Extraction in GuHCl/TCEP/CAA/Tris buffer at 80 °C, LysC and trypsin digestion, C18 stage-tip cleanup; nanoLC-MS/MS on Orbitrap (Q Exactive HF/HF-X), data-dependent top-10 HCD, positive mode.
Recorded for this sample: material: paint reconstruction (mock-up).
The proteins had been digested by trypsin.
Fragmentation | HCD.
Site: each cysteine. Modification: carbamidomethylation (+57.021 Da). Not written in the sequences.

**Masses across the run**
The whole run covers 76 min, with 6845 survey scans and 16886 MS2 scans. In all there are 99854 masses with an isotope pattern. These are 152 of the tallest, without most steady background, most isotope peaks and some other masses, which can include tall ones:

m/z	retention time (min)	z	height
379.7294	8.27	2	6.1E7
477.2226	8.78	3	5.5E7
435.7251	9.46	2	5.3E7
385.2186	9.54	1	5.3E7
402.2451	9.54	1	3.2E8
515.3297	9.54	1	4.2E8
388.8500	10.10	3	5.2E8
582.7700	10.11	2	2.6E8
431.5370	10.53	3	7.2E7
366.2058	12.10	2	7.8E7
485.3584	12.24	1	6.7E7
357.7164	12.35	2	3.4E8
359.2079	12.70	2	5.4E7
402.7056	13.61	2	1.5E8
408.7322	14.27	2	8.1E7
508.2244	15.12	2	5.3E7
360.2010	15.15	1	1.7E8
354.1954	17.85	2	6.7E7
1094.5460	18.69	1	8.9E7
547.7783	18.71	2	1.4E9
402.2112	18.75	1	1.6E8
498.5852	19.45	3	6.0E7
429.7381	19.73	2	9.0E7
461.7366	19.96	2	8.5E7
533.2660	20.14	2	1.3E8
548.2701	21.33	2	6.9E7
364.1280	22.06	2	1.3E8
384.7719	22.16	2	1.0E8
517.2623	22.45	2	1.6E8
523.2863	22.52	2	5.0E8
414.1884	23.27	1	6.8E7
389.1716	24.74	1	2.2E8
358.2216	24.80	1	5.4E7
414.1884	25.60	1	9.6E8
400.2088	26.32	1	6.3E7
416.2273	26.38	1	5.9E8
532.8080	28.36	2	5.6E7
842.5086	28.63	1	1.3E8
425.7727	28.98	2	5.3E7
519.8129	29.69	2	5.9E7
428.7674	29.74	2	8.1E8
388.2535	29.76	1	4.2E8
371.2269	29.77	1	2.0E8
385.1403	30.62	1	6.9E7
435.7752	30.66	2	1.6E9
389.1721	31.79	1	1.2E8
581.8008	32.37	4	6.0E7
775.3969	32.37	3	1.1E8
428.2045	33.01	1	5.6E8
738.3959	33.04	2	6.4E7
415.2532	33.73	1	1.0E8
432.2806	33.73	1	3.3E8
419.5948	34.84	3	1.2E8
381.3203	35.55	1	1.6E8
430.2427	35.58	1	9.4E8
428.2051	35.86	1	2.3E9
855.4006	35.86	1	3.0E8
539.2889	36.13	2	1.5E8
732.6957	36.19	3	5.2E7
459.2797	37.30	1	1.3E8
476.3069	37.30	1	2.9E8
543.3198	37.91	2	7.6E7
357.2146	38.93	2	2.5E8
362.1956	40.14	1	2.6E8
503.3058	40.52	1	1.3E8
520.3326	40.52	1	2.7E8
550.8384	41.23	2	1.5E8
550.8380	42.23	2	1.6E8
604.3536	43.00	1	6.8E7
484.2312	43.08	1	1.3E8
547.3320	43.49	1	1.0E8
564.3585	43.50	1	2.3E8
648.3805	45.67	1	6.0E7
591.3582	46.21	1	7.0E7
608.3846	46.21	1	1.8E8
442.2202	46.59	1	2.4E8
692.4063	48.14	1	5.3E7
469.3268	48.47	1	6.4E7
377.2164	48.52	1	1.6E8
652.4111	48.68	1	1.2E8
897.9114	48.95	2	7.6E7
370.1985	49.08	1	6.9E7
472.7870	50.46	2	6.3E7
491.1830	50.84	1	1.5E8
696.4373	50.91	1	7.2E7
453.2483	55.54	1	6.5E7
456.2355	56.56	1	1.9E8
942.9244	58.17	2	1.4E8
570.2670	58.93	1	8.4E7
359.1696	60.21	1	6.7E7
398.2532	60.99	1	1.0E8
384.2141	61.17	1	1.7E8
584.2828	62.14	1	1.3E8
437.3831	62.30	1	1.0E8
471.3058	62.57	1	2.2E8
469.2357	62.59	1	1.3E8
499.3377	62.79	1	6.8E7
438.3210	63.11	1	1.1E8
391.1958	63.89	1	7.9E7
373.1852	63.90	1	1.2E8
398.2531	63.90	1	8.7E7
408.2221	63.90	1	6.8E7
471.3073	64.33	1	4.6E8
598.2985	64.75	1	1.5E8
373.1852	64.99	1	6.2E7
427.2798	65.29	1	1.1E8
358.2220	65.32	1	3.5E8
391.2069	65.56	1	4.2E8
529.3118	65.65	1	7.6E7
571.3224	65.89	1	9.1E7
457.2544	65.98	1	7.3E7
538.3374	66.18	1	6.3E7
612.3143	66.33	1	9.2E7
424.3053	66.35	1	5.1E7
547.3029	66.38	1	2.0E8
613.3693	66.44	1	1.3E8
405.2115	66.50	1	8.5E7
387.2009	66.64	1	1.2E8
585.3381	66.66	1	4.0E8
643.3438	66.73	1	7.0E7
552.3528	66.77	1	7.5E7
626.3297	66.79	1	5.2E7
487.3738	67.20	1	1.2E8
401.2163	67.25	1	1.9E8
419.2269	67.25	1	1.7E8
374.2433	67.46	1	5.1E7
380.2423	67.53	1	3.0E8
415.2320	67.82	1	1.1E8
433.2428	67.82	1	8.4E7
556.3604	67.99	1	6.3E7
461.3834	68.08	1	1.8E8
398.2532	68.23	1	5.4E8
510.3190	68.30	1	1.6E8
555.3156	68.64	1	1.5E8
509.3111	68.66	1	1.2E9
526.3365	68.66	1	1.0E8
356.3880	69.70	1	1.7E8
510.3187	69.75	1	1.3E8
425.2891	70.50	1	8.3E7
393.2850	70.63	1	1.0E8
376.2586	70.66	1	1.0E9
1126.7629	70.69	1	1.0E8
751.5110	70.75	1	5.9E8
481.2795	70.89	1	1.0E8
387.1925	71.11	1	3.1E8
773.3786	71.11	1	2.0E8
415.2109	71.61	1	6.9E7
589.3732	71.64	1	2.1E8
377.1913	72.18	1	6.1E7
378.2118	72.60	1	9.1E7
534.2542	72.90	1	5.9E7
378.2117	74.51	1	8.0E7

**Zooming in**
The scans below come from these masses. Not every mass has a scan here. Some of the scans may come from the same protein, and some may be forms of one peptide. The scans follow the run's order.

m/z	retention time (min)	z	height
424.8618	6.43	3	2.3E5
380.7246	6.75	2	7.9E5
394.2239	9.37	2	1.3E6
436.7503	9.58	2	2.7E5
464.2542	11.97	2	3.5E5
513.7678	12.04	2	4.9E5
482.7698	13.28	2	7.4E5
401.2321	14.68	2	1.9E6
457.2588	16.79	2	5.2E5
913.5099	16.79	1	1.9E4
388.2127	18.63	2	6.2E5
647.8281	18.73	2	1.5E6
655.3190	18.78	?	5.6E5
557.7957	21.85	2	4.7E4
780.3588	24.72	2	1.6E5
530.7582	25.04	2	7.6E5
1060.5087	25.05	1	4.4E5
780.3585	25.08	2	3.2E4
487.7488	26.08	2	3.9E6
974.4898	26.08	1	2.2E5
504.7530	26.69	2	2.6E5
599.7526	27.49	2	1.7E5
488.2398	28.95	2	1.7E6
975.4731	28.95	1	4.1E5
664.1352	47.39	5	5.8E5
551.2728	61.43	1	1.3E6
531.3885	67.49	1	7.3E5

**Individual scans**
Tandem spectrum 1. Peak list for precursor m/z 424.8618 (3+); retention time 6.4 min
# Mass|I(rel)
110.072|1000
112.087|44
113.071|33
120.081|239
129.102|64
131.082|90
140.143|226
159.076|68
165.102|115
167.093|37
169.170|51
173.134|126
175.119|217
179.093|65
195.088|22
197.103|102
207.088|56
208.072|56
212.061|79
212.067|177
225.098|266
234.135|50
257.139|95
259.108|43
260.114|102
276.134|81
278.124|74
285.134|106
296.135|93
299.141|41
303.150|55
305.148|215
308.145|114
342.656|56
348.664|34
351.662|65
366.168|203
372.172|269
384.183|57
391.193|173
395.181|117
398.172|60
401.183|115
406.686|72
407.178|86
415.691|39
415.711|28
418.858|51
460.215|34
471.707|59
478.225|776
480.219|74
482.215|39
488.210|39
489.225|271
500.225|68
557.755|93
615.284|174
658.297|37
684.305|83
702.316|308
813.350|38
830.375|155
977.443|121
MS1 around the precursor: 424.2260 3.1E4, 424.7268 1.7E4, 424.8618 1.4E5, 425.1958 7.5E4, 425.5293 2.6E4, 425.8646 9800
Matches:
1) ASHFQSHSSER (prob. 99%)
From: Filaggrin-2 (FLG2, Q5D862, Homo sapiens), a common contaminant
What each peak is: 110.072 [imm H], 112.087 [imm R-NH3], 120.081 [imm F], 131.082 [a2], 159.076 [b2], 175.119 [y1], 197.103 [internal-SH-CO], 207.088 [internal-SH-H2O], 225.098 [internal-SH], 257.139 [internal-HF-CO], 276.134 [internal-FQ], 278.124 [b3-H2O], 285.134 [internal-HF], 296.135 [b3], 299.141 [y5-H2O(2+)], 308.145 [y5(2+)], 342.656 [y6-H2O(2+)], 351.662 [y6(2+)], 372.172 [y9(3+)], 391.193 [y3], 401.183 [y10(3+)], 406.686 [y7-H2O(2+)], 407.178 [y7-NH3(2+)], 415.691 [y7(2+)], 418.858 [prec-H2O(3+)], 460.215 [y4-H2O], 478.225 [y4], 480.219 [y8-H2O(2+)], 489.225 [y8(2+)], 500.225 [internal-SHFQ], 557.755 [y9(2+)], 615.284 [y5], 658.297 [b6], 684.305 [y6-H2O], 702.316 [y6], 813.350 [y7-NH3], 830.375 [y7], 977.443 [y8]

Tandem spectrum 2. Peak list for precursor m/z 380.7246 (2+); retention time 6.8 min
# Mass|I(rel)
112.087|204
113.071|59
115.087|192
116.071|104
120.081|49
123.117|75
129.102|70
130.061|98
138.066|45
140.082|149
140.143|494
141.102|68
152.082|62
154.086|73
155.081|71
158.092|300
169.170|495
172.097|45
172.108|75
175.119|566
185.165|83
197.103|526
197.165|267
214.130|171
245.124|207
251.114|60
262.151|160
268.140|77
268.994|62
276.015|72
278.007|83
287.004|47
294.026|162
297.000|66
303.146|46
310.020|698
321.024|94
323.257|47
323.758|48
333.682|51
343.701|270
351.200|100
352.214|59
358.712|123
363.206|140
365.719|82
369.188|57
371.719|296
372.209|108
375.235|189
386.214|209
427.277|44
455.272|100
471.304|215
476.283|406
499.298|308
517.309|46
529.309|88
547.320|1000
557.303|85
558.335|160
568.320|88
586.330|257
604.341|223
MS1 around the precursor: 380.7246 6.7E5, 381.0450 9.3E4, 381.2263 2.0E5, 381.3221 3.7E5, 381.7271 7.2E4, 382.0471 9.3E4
Matches:
1) GRATISR (prob. 90%)
What each peak is: 112.087 [imm R-NH3], 158.092 [y1-NH3], 175.119 [y1], 197.103 [b2-NH3], 214.130 [b2], 245.124 [y2-NH3], 262.151 [y2], 268.140 [b3-NH3], 343.701 [y6-NH3(2+)], 352.214 [y6(2+)], 369.188 [b4-NH3], 371.719 [prec-H2O(2+)], 372.209 [prec-NH3(2+)], 375.235 [y3], 386.214 [b4], 471.304 [a5], 476.283 [y4], 499.298 [b5], 529.309 [y5-H2O], 547.320 [y5], 558.335 [a6], 568.320 [b6-H2O], 586.330 [b6]

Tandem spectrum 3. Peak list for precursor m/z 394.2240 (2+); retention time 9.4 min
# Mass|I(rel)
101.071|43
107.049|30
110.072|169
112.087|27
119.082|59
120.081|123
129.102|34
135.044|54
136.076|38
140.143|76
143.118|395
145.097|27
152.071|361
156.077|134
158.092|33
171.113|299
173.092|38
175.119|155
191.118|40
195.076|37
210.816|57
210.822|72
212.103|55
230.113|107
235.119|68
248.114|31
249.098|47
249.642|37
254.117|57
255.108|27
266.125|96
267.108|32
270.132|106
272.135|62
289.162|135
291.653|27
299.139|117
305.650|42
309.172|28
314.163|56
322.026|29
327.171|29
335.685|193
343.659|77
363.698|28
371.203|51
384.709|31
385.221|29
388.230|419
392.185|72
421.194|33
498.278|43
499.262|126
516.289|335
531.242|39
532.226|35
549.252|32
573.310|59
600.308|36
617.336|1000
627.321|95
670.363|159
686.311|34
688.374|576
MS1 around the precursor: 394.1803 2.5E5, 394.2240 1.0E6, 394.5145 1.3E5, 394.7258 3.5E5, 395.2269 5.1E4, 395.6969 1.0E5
Matches:
1) VATQVNR (prob. 99%)
From: Fibrinogen alpha chain (FGA, P14448, Gallus gallus)
What each peak is: 101.071 [imm Q], 112.087 [imm R-NH3], 143.118 [a2], 145.097 [internal-AT-CO], 158.092 [y1-NH3], 171.113 [b2], 173.092 [internal-AT], 175.119 [y1], 212.103 [internal-TQ-H2O], 230.113 [internal-TQ], 272.135 [y2-NH3], 289.162 [y2], 309.172 [y5(2+)], 335.685 [y6-H2O(2+)], 371.203 [y3-NH3], 385.221 [prec-H2O(2+)], 388.230 [y3], 498.278 [y4-H2O], 499.262 [y4-NH3], 516.289 [y4], 600.308 [y5-NH3], 617.336 [y5], 670.363 [y6-H2O], 688.374 [y6]

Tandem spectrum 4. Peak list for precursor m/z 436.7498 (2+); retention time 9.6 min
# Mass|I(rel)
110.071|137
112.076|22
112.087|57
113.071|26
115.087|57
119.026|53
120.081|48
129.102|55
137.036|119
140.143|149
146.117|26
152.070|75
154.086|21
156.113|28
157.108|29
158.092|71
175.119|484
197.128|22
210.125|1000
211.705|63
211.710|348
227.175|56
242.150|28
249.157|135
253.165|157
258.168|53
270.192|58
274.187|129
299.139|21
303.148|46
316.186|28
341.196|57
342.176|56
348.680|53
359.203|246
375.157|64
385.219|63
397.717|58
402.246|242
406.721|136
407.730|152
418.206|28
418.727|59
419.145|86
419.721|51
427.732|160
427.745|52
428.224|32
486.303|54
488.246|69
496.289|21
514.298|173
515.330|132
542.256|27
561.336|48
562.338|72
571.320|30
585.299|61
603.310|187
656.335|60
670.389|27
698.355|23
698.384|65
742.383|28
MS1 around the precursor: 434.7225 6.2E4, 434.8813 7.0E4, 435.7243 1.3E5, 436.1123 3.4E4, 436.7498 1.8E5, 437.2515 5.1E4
Matches:
1) RLEGELR (prob. 80%)
From: Keratin, type II cytoskeletal cochleal (O93532, Gallus gallus) (or a close relative), if the peptide is right
What each peak is: 112.087 [imm R-NH3], 157.108 [y1-H2O], 158.092 [y1-NH3], 175.119 [y1], 253.165 [b2-NH3], 270.192 [b2], 427.745 [prec-H2O(2+)], 585.299 [b5], 603.310 [y5], 670.389 [a6], 698.384 [b6]

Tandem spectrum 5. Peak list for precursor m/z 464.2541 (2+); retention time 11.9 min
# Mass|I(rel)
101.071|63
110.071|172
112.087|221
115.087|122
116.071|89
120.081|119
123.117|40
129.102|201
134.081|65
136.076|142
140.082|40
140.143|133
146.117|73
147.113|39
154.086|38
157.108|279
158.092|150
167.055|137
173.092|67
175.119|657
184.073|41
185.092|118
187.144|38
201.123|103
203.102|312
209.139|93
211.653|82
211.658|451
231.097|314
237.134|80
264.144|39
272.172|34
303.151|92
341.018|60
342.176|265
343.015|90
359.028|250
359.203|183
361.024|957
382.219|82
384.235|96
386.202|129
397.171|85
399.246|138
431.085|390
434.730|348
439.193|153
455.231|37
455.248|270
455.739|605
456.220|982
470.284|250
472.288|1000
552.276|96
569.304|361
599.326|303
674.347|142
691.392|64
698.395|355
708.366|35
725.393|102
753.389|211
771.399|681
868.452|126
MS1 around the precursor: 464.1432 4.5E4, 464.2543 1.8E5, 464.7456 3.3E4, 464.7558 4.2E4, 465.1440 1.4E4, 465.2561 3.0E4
Matches:
1) RPSDIPSR (prob. 98%)
From: Ig-like domain-containing protein (A0A8V0ZZH6, Gallus gallus)
What each peak is: 112.087 [imm R-NH3], 157.108 [y1-H2O], 158.092 [y1-NH3], 175.119 [y1], 185.092 [internal-PS], 237.134 [b2-NH3], 342.176 [y3-NH3], 359.203 [y3], 386.202 [y7(2+)], 439.193 [b4-NH3], 455.248 [prec-H2O(2+)], 455.739 [prec-NH3(2+)], 456.220 [b4], 472.288 [y4], 552.276 [b5-NH3], 569.304 [b5], 674.347 [y6], 725.393 [a7], 753.389 [b7], 771.399 [y7]

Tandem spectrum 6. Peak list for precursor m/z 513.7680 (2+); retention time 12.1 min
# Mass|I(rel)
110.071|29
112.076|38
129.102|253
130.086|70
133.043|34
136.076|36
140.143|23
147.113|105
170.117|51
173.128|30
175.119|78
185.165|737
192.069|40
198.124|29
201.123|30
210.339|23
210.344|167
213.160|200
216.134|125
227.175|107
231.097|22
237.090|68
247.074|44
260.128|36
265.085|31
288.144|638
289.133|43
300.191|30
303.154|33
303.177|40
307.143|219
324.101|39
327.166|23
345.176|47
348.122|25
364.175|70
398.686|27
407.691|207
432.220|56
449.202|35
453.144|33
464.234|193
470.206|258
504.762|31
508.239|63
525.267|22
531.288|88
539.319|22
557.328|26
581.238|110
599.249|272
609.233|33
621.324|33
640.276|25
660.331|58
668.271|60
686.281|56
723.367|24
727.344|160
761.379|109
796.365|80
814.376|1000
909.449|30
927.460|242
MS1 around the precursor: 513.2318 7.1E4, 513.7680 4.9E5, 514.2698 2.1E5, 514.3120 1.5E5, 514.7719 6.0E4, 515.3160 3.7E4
Matches:
1) VLSKEYCK (prob. 99%)
From: Filaggrin-2 (FLG2, Q5D862, Homo sapiens), a common contaminant
What each peak is: 129.102 [y1-H2O], 130.086 [y1-NH3], 133.043 [imm C(cam)], 136.076 [imm Y], 147.113 [y1], 173.128 [internal-LS-CO], 185.165 [a2], 198.124 [internal-SK-H2O], 201.123 [internal-LS], 213.160 [b2], 216.134 [internal-SK], 289.133 [y2-H2O], 300.191 [b3], 307.143 [y2], 324.101 [internal-YC], 327.166 [internal-SKE-H2O], 345.176 [internal-SKE], 364.175 [y5(2+)], 398.686 [y6-H2O(2+)], 407.691 [y6(2+)], 453.144 [internal-EYC], 464.234 [y7(2+)], 470.206 [y3], 504.762 [prec-H2O(2+)], 508.239 [internal-SKEY], 539.319 [b5-H2O], 557.328 [b5], 581.238 [y4-H2O], 599.249 [y4], 727.344 [y5], 796.365 [y6-H2O], 814.376 [y6], 909.449 [y7-H2O], 927.460 [y7]

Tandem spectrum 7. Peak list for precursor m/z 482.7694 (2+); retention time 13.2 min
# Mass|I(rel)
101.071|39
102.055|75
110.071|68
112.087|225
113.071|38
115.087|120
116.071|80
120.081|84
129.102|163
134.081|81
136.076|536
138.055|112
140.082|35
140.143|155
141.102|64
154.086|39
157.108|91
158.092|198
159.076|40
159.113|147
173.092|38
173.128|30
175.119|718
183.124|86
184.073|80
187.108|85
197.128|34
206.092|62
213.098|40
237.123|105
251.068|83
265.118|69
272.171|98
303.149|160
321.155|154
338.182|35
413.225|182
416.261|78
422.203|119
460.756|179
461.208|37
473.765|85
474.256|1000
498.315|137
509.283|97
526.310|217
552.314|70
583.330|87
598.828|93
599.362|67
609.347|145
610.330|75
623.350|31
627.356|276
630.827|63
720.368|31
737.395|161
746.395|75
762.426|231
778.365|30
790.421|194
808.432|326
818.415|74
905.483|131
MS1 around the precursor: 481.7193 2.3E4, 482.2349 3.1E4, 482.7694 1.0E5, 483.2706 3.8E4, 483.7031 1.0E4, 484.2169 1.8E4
Matches:
1) RANAITYR (prob. 99%)
From: Complement C3 (A0A8V0X8L8, Gallus gallus)
What each peak is: 112.087 [imm R-NH3], 136.076 [imm Y], 157.108 [y1-H2O], 158.092 [y1-NH3], 175.119 [y1], 237.123 [internal-TY-CO], 265.118 [internal-TY], 321.155 [y2-NH3], 338.182 [y2], 413.225 [b4], 422.203 [y3-NH3], 473.765 [prec-H2O(2+)], 474.256 [prec-NH3(2+)], 498.315 [a5], 509.283 [b5-NH3], 526.310 [b5], 552.314 [y4], 599.362 [a6], 609.347 [b6-H2O], 610.330 [b6-NH3], 623.350 [y5], 627.356 [b6], 720.368 [y6-NH3], 737.395 [y6], 762.426 [a7], 790.421 [b7], 808.432 [y7]

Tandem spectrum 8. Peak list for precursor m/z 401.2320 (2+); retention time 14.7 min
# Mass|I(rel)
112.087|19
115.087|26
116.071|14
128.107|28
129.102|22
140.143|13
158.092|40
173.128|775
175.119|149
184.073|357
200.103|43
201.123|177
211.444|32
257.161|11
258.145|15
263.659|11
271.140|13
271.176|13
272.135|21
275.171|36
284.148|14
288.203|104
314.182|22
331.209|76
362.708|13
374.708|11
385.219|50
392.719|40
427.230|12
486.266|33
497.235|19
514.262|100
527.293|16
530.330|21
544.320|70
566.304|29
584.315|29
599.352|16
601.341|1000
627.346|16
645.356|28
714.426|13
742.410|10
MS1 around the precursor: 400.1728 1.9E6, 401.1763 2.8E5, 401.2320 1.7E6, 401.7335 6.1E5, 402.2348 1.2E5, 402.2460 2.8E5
Matches:
1) KAGQELR (prob. 25%)
2) N[Deamidated]RIAAQK (prob. 20%)
What each peak is under the best match: 112.087 [imm R-NH3], 158.092 [y1-NH3], 175.119 [y1], 257.161 [b3], 271.176 [y2-NH3], 288.203 [y2], 385.219 [b4], 392.719 [prec-NH3(2+)], 486.266 [a5], 497.235 [b5-NH3], 514.262 [b5], 527.293 [y4-H2O], 584.315 [y5-H2O], 599.352 [a6], 627.346 [b6]

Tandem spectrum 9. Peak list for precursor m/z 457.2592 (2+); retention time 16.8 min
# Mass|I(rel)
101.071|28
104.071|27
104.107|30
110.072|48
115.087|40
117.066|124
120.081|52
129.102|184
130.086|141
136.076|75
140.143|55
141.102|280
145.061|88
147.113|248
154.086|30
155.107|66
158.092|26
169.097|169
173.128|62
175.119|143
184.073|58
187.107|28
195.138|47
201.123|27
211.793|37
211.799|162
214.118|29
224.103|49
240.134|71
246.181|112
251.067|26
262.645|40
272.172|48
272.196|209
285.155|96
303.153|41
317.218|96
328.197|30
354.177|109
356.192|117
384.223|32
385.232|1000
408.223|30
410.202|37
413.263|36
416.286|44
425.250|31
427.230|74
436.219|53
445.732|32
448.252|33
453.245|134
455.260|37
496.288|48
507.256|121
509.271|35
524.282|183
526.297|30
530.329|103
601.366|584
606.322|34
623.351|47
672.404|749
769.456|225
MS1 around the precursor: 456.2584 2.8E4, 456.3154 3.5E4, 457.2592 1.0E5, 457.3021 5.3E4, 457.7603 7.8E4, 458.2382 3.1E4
Matches:
1) GSPAANVAVK (prob. 99%)
From: Transthyretin (TTR, P27731, Gallus gallus)
What each peak is: 117.066 [a2], 129.102 [y1-H2O], 130.086 [y1-NH3], 141.102 [internal-PA-CO], 145.061 [b2], 147.113 [y1], 169.097 [internal-PA], 214.118 [a3], 224.103 [b3-H2O], 240.134 [internal-PAA], 246.181 [y2], 285.155 [internal-ANV], 317.218 [y3], 354.177 [internal-PAAN], 356.192 [internal-AANV], 384.223 [internal-NVAV], 385.232 [y8(2+)], 416.286 [y4], 448.252 [prec-H2O(2+)], 453.245 [internal-PAANV], 524.282 [internal-PAANVA], 530.329 [y5], 601.366 [y6], 672.404 [y7], 769.456 [y8]

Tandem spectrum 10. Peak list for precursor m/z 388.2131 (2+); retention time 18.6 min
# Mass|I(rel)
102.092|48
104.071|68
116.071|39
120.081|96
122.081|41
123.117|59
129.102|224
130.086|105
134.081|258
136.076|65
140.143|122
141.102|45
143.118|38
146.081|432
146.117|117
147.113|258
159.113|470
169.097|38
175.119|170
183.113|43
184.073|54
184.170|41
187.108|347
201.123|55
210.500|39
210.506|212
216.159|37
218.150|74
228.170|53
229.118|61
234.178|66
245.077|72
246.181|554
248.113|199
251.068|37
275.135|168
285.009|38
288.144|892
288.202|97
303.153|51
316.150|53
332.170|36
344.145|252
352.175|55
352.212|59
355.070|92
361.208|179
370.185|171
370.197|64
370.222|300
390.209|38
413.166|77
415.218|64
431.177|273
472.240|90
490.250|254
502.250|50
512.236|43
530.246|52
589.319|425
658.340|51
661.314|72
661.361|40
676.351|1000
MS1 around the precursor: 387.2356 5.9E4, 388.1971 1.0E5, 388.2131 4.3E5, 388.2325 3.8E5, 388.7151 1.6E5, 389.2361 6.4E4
Matches:
1) VSVEDVK (prob. 99%)
From: Complement C3 (A0A8V0X8L8, Gallus gallus)
What each peak is: 129.102 [y1-H2O], 130.086 [y1-NH3], 147.113 [y1], 159.113 [a2], 169.097 [b2-H2O], 187.108 [b2], 201.123 [internal-VE-CO], 228.170 [y2-H2O], 229.118 [internal-VE], 245.077 [internal-ED], 246.181 [y2], 316.150 [internal-SVE], 344.145 [internal-VED], 361.208 [y3], 415.218 [b4], 431.177 [internal-SVED], 472.240 [y4-H2O], 490.250 [y4], 502.250 [a5], 512.236 [b5-H2O], 530.246 [b5], 589.319 [y5], 658.340 [y6-H2O], 676.351 [y6]

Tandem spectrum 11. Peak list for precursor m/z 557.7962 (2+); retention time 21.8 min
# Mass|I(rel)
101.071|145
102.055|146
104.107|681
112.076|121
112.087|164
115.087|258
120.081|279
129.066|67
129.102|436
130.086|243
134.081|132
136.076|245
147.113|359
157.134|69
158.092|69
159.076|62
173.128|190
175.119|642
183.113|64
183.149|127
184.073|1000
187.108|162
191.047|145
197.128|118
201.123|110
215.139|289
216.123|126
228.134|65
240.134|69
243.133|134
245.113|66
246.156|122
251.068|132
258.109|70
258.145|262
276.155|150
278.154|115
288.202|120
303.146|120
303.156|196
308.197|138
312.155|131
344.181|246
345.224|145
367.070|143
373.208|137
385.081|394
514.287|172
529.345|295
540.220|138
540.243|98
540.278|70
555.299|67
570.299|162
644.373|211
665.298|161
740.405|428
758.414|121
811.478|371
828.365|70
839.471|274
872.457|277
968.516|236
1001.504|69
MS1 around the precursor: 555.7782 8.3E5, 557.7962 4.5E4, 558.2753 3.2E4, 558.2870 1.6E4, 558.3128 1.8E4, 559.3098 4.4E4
Matches:
1) IENNN[Deamidated]ALVAR (prob. 98%)
From: Complement C3 (A0A8V0X8L8, Gallus gallus)
What each peak is: 102.055 [imm E], 112.087 [imm R-NH3], 158.092 [y1-NH3], 175.119 [y1], 215.139 [a2], 243.133 [b2], 246.156 [y2], 345.224 [y3], 529.345 [y5], 644.373 [y6], 758.414 [y7], 872.457 [y8], 1001.504 [y9]

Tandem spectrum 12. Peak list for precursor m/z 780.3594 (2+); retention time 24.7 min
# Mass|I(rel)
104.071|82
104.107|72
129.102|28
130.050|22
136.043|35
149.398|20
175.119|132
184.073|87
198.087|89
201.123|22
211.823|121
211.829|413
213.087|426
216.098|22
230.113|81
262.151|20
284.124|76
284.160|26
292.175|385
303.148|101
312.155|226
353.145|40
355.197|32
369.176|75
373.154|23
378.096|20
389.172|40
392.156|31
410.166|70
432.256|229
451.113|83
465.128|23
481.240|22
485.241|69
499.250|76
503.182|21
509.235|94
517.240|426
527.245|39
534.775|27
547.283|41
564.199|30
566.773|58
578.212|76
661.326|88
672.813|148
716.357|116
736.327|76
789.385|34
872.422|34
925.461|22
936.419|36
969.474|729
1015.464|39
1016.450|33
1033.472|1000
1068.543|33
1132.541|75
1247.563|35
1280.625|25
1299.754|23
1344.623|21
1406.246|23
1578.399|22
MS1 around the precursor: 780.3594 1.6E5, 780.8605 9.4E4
Matches:
1) GSAPDVPM[Oxidation]QNDGSLR (prob. 75%)
What each peak is: 175.119 [y1], 198.087 [b3-H2O], 201.123 [internal-SL], 213.087 [internal-PD], 216.098 [b3], 284.124 [internal-APD], 312.155 [internal-PDV], 373.154 [internal-PM[Oxidation]Q], 410.166 [b5-H2O], 432.256 [y4], 485.241 [y9-CH4SO(2+)], 499.250 [a6], 509.235 [b6-H2O], 517.240 [y9(2+)], 527.245 [b6], 534.775 [y10-CH4SO(2+)], 547.283 [y5], 566.773 [y10(2+)], 661.326 [y6], 672.813 [y12(2+)], 789.385 [y7], 872.422 [y8-CH4SO], 936.419 [y8], 969.474 [y9-CH4SO], 1015.464 [y9-H2O], 1016.450 [y9-NH3], 1033.472 [y9], 1068.543 [y10-CH4SO], 1132.541 [y10], 1247.563 [y11], 1280.625 [y12-CH4SO], 1344.623 [y12]

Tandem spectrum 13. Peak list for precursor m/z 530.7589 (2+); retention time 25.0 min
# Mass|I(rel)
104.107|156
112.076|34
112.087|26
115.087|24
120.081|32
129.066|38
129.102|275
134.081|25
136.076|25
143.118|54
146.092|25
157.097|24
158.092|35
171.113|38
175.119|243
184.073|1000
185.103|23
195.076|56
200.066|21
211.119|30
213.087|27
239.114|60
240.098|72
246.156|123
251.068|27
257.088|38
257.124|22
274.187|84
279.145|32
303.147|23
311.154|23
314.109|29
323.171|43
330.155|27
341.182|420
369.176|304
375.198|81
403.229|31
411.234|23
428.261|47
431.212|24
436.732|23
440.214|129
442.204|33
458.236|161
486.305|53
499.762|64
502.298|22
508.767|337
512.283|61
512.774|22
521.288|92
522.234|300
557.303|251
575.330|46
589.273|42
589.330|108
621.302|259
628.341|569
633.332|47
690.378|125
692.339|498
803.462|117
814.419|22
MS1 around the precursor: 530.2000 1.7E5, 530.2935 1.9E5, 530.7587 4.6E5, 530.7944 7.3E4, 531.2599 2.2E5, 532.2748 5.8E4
Matches:
1) [Gln->pyro-Glu]-QKEAVM[Oxidation]EAR (prob. 99%)
From: Sec1 family domain containing 2 (SCFD2, A0A1D5NZ00, Gallus gallus)
What each peak is: 112.087 [imm R-NH3], 158.092 [y1-NH3], 175.119 [y1], 246.156 [y2], 311.154 [y5(2+)], 341.182 [a3], 369.176 [b3], 375.198 [y3], 440.214 [b4], 458.236 [y4-CH4SO], 522.234 [y4], 557.303 [y5-CH4SO], 621.302 [y5], 628.341 [y6-CH4SO], 692.339 [y6]

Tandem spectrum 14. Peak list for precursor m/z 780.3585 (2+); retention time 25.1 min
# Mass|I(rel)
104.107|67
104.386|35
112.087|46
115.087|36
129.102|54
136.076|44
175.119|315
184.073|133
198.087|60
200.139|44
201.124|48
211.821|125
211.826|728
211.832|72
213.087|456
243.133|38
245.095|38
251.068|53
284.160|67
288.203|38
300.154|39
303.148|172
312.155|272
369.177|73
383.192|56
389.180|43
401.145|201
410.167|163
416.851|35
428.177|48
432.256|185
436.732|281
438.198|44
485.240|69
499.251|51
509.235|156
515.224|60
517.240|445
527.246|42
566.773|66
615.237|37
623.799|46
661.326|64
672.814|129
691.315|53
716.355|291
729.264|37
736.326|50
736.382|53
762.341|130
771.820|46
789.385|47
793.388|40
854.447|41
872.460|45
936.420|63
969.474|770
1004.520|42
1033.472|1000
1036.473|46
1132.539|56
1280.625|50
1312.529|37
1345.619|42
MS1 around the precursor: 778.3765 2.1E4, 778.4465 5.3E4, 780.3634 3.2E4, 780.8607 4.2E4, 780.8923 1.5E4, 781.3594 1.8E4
Matches:
1) GSAPDVPM[Oxidation]QNDGSLR (prob. 75%)
What each peak is: 112.087 [imm R-NH3], 175.119 [y1], 198.087 [b3-H2O], 288.203 [y2], 312.155 [internal-PDV], 383.192 [internal-APDV], 410.167 [b5-H2O], 428.177 [b5], 432.256 [y4], 485.240 [y9-CH4SO(2+)], 499.251 [a6], 509.235 [b6-H2O], 517.240 [y9(2+)], 527.246 [b6], 566.773 [y10(2+)], 661.326 [y6], 672.814 [y12(2+)], 789.385 [y7], 936.420 [y8], 969.474 [y9-CH4SO], 1033.472 [y9], 1132.539 [y10], 1280.625 [y12-CH4SO]

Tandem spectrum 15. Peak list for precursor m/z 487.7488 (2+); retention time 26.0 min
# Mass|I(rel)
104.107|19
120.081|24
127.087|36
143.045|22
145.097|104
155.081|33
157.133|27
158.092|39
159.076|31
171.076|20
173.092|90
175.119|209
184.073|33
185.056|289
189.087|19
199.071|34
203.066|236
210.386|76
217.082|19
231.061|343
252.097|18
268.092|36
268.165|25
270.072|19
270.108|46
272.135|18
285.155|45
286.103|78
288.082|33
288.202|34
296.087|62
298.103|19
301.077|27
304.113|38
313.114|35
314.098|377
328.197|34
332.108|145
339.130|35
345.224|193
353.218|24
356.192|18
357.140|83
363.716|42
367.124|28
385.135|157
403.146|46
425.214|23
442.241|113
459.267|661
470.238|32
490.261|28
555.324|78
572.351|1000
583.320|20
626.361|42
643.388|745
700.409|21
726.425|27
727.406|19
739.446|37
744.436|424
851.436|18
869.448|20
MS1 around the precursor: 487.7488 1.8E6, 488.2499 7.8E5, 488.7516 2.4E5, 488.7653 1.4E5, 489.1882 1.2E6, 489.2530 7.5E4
Matches:
1) DDTALNGIR (prob. 99%)
From: Vitelline membrane outer layer protein 1 (VMO1, P41366, Gallus gallus)
What each peak is: 145.097 [internal-TA-CO], 155.081 [internal-TA-H2O], 158.092 [y1-NH3], 173.092 [internal-TA], 175.119 [y1], 189.087 [internal-DT-CO], 199.071 [internal-DT-H2O], 203.066 [a2], 217.082 [internal-DT], 231.061 [b2], 285.155 [internal-LNG], 288.202 [y2], 304.113 [a3], 314.098 [b3-H2O], 328.197 [y3-NH3], 332.108 [b3], 345.224 [y3], 356.192 [internal-ALNG], 363.716 [y7-H2O(2+)], 385.135 [b4-H2O], 403.146 [b4], 442.241 [y4-NH3], 459.267 [y4], 555.324 [y5-NH3], 572.351 [y5], 626.361 [y6-NH3], 643.388 [y6], 726.425 [y7-H2O], 727.406 [y7-NH3], 744.436 [y7]

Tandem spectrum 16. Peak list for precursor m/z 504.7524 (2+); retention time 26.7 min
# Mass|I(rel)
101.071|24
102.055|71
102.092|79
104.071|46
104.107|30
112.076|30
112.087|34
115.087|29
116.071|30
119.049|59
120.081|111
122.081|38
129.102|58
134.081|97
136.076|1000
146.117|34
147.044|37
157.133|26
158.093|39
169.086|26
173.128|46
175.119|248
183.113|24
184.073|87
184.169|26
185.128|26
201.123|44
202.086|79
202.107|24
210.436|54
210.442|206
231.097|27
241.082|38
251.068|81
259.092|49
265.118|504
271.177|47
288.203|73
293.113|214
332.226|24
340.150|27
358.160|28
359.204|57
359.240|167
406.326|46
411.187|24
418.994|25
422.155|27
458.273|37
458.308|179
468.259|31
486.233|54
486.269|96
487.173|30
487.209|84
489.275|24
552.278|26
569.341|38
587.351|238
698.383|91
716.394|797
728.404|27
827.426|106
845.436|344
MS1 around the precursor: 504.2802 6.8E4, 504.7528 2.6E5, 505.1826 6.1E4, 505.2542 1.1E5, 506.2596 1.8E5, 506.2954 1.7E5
Matches:
1) YEEEVALR (prob. 99%)
From: Keratin, type II microfibrillar, component 5 (P25691, Ovis aries) (or a close relative)
What each peak is: 102.055 [imm E], 112.087 [imm R-NH3], 136.076 [imm Y], 157.133 [internal-AL-CO], 158.093 [y1-NH3], 175.119 [y1], 185.128 [internal-AL], 231.097 [internal-EE-CO], 241.082 [internal-EE-H2O], 259.092 [internal-EE], 265.118 [a2], 271.177 [y2-NH3], 288.203 [y2], 293.113 [b2], 340.150 [internal-EEV-H2O], 358.160 [internal-EEV], 359.240 [y3], 422.155 [b3], 458.308 [y4], 569.341 [y5-H2O], 587.351 [y5], 698.383 [y6-H2O], 716.394 [y6], 827.426 [y7-H2O], 845.436 [y7]

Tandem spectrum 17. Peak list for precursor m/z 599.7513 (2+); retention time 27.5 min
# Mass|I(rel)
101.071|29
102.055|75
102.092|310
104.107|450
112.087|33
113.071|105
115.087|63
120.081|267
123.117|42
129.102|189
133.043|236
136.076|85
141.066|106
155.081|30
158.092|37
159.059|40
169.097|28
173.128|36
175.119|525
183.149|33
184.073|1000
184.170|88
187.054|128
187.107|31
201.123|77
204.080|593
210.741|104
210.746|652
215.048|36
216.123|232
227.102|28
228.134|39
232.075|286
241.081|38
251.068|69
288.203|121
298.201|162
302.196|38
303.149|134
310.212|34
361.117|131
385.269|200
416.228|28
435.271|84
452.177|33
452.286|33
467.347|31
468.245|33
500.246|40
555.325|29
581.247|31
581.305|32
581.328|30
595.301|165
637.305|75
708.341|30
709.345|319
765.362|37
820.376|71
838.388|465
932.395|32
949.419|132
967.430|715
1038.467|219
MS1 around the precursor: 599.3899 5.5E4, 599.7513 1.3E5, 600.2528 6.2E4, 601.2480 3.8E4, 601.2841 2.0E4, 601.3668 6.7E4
Matches:
1) CAEENCFIR (prob. 99%)
From: Complement C3 (A0A8V0X8L8, Gallus gallus)
What each peak is: 102.055 [imm E], 112.087 [imm R-NH3], 120.081 [imm F], 133.043 [a1], 158.092 [y1-NH3], 175.119 [y1], 204.080 [a2], 232.075 [b2], 288.203 [y2], 361.117 [b3], 435.271 [y3], 595.301 [y4], 709.345 [y5], 820.376 [y6-H2O], 838.388 [y6], 949.419 [y7-H2O], 967.430 [y7], 1038.467 [y8]

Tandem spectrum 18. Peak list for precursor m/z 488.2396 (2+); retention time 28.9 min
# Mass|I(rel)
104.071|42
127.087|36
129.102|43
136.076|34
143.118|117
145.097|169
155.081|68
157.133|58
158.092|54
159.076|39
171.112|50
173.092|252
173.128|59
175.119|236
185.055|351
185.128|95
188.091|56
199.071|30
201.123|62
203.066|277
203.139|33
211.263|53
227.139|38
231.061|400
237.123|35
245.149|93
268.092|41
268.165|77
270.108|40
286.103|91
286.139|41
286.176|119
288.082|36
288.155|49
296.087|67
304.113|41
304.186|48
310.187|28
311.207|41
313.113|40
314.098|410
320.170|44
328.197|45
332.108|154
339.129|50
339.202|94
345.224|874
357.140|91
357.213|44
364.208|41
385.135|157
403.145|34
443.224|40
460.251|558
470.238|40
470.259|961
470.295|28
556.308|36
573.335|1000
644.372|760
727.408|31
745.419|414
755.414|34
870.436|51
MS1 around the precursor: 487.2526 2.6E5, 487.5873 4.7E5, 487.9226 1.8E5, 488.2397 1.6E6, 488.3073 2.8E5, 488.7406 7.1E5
Against scan 15, this peptide measures about 0.98 Da heavier. Recurring here: that scan's b2, b3, b4, y1 and y3. Shifted by that mass: that scan's y4 to 460.251, y5 to 573.335, y6 to 644.372, y7 to 745.419.
Matches:
1) DDTALN[Deamidated]GIR (prob. 99%)
From: Vitelline membrane outer layer protein 1 (VMO1, P41366, Gallus gallus)
What each peak is: 143.118 [internal-GI-CO], 145.097 [internal-TA-CO], 155.081 [internal-TA-H2O], 157.133 [internal-AL-CO], 158.092 [y1-NH3], 171.112 [internal-GI], 173.092 [internal-TA], 175.119 [y1], 185.128 [internal-AL], 203.066 [a2], 231.061 [b2], 268.165 [internal-TAL-H2O], 286.139 [internal-LN[Deamidated]G], 286.176 [internal-TAL], 304.113 [a3], 314.098 [b3-H2O], 328.197 [y3-NH3], 332.108 [b3], 345.224 [y3], 364.208 [y7-H2O(2+)], 385.135 [b4-H2O], 403.145 [b4], 443.224 [y4-NH3], 460.251 [y4], 556.308 [y5-NH3], 573.335 [y5], 644.372 [y6], 727.408 [y7-H2O], 745.419 [y7]

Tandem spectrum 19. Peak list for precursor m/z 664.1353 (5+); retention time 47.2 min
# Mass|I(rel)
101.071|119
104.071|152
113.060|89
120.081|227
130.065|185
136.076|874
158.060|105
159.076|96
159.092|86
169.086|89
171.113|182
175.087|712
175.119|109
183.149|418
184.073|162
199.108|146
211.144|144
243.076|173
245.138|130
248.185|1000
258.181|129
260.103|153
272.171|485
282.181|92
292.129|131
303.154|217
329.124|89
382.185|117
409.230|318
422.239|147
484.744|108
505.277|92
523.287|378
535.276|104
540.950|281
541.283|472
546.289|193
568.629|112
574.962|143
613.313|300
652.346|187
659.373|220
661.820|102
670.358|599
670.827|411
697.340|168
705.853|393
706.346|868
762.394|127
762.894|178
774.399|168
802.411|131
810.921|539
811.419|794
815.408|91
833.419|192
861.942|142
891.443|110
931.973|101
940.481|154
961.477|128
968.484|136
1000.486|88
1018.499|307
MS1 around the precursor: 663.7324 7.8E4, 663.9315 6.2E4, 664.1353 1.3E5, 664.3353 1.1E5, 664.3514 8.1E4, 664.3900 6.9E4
Matches:
1) GLQ[Deamidated]DWGGVPEEVSGVLPRPDGSIIFFRDDR picked at isotope +2 (prob. 30%)
2) GLQDWGGVPEEVSGVLPRPDGSIIFFRDDR picked at isotope +3 (prob. 5%)
From: Matrix metallopeptidase 28 (MMP28, A0A452GAC8, Capra hircus), if the peptide is right
What each peak is under the best match: 120.081 [imm F], 159.092 [imm W], 171.113 [b2], 175.119 [y1], 484.744 [y7(2+)], 541.283 [y8(2+)], 613.313 [y10(2+)], 661.820 [y11-H2O(2+)], 670.827 [y11(2+)], 968.484 [y7]

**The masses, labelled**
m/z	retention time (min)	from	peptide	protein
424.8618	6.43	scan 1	ASHFQSHSSER	FLG2 of Homo sapiens, a contaminant
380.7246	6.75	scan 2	GRATISR	-
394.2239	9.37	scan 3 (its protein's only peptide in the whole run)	VATQVNR	FGA (rests on one peptide)
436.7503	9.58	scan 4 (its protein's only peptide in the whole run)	RLEGELR (uncertain)	Keratin, type II cytoskeletal cochleal (O93532) (or a close relative), if the peptide is right (rests on one peptide)
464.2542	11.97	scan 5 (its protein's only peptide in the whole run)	RPSDIPSR	Ig-like domain-containing protein (A0A8V0ZZH6) (rests on one peptide)
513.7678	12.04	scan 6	VLSKEYCK	FLG2 of Homo sapiens, a contaminant
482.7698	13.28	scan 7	RANAITYR	Complement C3 (A0A8V0X8L8)
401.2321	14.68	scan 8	KAGQELR (only a guess)	-
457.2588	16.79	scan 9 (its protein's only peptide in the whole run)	GSPAANVAVK	TTR (rests on one peptide)
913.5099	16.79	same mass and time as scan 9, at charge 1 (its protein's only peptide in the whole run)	GSPAANVAVK	TTR (rests on one peptide)
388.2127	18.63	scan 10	VSVEDVK	Complement C3 (A0A8V0X8L8)
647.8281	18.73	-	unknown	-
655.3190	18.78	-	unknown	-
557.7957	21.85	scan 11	IENNN[Deamidated]ALVAR	Complement C3 (A0A8V0X8L8)
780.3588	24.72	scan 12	GSAPDVPM[Oxidation]QNDGSLR (uncertain)	-
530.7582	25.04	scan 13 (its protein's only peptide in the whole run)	[Gln->pyro-Glu]-QKEAVM[Oxidation]EAR	SCFD2 (rests on one peptide)
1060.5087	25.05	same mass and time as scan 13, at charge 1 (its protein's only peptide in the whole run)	[Gln->pyro-Glu]-QKEAVM[Oxidation]EAR	SCFD2 (rests on one peptide)
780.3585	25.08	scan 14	GSAPDVPM[Oxidation]QNDGSLR (uncertain)	-
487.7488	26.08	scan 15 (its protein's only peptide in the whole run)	DDTALNGIR	VMO1 (rests on one peptide)
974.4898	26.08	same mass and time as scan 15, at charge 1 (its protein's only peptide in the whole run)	DDTALNGIR	VMO1 (rests on one peptide)
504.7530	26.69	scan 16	YEEEVALR	Keratin, type II microfibrillar, component 5 (P25691) (or a close relative)
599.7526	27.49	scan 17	CAEENCFIR	Complement C3 (A0A8V0X8L8)
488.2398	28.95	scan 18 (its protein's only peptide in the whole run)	DDTALN[Deamidated]GIR	VMO1 (rests on one peptide)
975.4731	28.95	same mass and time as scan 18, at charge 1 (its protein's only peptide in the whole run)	DDTALN[Deamidated]GIR	VMO1 (rests on one peptide)
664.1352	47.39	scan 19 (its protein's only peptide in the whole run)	GLQ[Deamidated]DWGGVPEEVSGVLPRPDGSIIFFRDDR picked at isotope +2 (only a guess)	MMP28, if the peptide is right (rests on one peptide)
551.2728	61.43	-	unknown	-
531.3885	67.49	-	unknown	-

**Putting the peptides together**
- Scans 1 and 6: 2 peptides of Filaggrin-2 (FLG2, Q5D862, Homo sapiens), a common contaminant. These scans cover residues 88-95 and 2325-2335 of its 2391 residues.
- Scans 7, 10, 11 and 17: 4 peptides of Complement C3 (A0A8V0X8L8, Gallus gallus). These scans cover residues 1489-1506, 1552-1558 and 1699-1707 of its 1850 residues.